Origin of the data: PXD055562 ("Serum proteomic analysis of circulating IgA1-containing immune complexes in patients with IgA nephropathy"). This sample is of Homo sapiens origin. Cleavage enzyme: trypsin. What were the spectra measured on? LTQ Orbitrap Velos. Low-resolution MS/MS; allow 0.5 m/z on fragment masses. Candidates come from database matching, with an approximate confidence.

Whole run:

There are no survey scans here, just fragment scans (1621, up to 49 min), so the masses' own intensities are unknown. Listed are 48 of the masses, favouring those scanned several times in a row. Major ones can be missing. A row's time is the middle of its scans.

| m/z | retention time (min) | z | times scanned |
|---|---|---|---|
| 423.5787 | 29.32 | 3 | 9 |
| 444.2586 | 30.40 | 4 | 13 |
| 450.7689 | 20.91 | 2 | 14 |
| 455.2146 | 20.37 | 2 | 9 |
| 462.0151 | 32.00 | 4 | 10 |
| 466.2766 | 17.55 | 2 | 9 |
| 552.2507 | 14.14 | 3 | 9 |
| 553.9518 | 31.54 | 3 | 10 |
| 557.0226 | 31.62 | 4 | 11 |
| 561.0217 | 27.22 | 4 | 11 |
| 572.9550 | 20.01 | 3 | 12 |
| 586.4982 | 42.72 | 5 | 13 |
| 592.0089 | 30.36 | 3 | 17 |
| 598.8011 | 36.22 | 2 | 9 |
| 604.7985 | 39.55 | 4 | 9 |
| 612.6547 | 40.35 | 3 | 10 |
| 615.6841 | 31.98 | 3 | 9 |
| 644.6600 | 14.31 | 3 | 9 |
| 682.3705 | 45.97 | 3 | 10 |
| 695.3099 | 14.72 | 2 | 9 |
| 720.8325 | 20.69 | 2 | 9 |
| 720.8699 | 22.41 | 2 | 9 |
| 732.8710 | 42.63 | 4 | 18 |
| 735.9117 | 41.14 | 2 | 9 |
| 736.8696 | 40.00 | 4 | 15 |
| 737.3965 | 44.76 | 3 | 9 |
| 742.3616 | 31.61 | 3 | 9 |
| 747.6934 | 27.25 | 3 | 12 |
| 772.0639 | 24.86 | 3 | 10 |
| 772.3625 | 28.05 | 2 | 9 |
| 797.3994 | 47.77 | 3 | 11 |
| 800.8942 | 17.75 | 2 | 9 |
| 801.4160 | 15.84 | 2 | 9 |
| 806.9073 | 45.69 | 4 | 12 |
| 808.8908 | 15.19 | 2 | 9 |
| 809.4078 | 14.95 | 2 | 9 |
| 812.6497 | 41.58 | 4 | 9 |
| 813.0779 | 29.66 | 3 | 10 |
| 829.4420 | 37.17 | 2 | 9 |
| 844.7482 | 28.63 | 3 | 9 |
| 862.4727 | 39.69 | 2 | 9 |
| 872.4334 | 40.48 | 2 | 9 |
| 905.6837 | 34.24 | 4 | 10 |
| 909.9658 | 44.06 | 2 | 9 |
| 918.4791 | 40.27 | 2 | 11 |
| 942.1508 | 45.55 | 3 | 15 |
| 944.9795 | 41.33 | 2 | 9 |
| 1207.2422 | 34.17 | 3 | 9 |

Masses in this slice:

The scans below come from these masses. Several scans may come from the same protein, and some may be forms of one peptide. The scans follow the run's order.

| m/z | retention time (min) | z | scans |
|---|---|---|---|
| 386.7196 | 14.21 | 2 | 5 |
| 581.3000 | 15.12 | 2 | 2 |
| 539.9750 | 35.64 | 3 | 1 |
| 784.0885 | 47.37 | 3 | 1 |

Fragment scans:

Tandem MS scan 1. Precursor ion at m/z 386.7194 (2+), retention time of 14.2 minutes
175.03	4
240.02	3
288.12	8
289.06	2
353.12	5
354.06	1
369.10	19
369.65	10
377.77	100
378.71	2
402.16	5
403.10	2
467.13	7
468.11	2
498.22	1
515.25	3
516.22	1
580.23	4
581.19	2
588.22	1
Top hit: QELGAVR - 99%
Source protein: Rabenosyn-5 (RBSN, Q9H1K0)
Explained peaks: 175.03 -> y1, 402.16 -> y4, 515.25 -> y5, 240.02 -> b2-H2O, 353.12 -> b3-H2O, 580.23 -> b6-H2O, 377.77 -> precursor-H2O(2+), 403.10 -> y4+i, 516.22 -> y5+i

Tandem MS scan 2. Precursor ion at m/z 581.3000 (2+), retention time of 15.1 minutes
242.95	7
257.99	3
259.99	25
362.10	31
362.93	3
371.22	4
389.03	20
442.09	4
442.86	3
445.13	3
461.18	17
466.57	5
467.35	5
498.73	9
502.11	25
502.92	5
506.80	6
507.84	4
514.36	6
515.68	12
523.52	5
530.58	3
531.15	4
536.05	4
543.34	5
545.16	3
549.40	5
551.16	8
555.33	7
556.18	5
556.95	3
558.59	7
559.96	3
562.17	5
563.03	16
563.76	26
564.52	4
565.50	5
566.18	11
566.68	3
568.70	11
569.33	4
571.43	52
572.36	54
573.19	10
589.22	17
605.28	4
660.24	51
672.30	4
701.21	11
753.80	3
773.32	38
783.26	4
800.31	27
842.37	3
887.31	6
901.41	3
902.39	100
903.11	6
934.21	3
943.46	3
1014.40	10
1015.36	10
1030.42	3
Top hit: QPSEKMVSGAK - 55% / QPSEMKVSGAK - 35%
These differ by one swap of neighbours.
Source protein: Perilipin-4 (PLIN4, Q96Q06), if the peptide is right
Explained peaks, assuming the first: 362.10 -> y4, 461.18 -> y5, 442.09 -> b4, 701.21 -> b6, 800.31 -> b7, 887.31 -> b8, 1015.36 -> b10, 257.99 -> y3-NH3, 783.26 -> b7-NH3, 572.36 -> precursor-H2O(2+), 362.93 -> y4+i

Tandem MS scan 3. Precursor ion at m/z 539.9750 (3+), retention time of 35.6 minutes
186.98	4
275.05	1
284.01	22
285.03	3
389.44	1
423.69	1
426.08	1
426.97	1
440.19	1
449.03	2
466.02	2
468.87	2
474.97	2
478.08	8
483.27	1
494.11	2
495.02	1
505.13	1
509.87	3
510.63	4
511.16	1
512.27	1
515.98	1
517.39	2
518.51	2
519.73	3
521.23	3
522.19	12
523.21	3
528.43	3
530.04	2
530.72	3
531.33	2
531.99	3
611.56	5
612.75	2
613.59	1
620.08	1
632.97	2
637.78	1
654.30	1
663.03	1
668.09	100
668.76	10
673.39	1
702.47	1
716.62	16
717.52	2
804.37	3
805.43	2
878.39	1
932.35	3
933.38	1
Top hit: GVALHRPDVYLLPPA - 99%
Source protein: Immunoglobulin heavy constant mu (IGHM, P01871) (or a close relative)
Explained peaks: 186.98 -> y2, 284.01 -> y3, 478.08 -> b5, 611.56 -> b11(2+), 668.09 -> b12(2+), 716.62 -> b13(2+)

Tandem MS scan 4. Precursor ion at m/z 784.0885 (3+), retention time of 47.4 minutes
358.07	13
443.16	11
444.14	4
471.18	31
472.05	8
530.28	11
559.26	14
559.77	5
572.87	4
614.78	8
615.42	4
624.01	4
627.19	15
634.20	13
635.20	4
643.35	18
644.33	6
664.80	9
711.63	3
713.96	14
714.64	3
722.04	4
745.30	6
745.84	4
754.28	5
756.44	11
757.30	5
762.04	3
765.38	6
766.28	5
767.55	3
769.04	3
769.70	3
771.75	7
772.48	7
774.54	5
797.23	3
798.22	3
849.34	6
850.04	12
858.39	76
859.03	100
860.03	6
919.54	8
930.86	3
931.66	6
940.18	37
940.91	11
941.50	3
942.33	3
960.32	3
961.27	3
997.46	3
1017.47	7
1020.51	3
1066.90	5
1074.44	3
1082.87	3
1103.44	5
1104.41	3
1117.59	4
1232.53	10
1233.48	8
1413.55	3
Top hit: LLKDTLSAYISADDISILNER - 55%
Source protein: Nesprin-1 (SYNE1, Q8NF91), if the peptide is right
Explained peaks: 1074.44 -> y9, 1232.53 -> y11, 940.91 -> y17(2+), 559.77 -> b10(2+), 664.80 -> y12-NH3(2+) or y12-H2O(2+), 1233.48 -> y11+i

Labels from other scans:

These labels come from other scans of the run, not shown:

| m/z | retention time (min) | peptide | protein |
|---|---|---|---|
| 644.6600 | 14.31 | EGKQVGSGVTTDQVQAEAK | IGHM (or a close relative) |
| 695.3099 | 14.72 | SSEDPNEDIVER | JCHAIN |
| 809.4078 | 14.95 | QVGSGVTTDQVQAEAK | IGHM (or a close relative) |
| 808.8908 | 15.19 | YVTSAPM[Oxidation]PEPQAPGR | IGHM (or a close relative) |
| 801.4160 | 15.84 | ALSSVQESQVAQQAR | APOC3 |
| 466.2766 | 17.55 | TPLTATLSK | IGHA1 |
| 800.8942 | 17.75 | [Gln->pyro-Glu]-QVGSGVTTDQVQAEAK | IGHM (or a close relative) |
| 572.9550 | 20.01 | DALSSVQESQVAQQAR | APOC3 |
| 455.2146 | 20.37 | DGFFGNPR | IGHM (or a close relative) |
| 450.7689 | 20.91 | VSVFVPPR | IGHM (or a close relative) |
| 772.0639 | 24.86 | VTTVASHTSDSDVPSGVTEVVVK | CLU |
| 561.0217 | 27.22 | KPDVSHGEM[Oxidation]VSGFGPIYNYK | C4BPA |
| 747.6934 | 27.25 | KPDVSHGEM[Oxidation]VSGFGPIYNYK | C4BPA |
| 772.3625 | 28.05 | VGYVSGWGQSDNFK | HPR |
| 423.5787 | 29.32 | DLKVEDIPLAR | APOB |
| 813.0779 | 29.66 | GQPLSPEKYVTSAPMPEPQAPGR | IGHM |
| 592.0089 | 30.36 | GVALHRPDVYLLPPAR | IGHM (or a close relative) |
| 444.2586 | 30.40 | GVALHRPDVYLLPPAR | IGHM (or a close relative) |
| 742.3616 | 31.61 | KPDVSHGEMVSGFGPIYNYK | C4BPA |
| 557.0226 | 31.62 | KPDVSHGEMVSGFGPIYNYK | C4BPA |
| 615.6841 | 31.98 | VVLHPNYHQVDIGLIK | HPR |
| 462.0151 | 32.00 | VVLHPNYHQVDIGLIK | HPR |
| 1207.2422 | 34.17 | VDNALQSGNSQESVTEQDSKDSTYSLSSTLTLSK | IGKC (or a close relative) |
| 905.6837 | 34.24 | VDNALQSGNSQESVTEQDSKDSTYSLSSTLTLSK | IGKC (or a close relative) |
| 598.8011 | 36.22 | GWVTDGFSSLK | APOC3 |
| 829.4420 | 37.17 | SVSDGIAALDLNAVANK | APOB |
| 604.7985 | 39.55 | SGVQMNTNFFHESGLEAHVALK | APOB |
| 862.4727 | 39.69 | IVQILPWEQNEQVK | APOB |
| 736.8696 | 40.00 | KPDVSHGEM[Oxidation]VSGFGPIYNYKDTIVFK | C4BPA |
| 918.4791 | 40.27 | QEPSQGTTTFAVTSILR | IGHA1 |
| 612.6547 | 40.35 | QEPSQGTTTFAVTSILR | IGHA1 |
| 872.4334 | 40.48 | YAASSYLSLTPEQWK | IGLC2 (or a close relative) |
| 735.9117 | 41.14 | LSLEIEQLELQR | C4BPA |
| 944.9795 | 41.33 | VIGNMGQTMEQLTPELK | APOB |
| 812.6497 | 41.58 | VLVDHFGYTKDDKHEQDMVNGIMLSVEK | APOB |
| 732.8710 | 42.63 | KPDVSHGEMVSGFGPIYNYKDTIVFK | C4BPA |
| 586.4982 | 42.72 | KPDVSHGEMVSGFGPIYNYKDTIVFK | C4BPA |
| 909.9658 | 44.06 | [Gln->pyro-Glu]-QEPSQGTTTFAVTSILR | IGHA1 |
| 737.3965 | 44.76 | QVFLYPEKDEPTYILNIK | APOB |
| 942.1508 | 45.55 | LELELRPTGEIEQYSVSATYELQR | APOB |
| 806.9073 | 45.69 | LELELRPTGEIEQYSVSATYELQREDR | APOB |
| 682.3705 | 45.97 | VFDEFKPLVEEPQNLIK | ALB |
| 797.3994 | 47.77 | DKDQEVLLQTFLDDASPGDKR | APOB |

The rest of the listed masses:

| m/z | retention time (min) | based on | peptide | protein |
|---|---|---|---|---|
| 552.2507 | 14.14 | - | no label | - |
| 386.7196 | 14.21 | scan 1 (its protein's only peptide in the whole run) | QELGAVR | RBSN (rests on one peptide) |
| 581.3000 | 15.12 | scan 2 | QPSEKMVSGAK (uncertain) | PLIN4, if the peptide is right |
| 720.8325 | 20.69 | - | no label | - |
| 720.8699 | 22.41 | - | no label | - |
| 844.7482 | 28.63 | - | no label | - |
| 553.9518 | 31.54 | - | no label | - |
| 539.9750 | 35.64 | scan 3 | GVALHRPDVYLLPPA | IGHM (or a close relative) |
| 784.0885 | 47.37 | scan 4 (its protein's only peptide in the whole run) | LLKDTLSAYISADDISILNER (uncertain) | SYNE1, if the peptide is right (rests on one peptide) |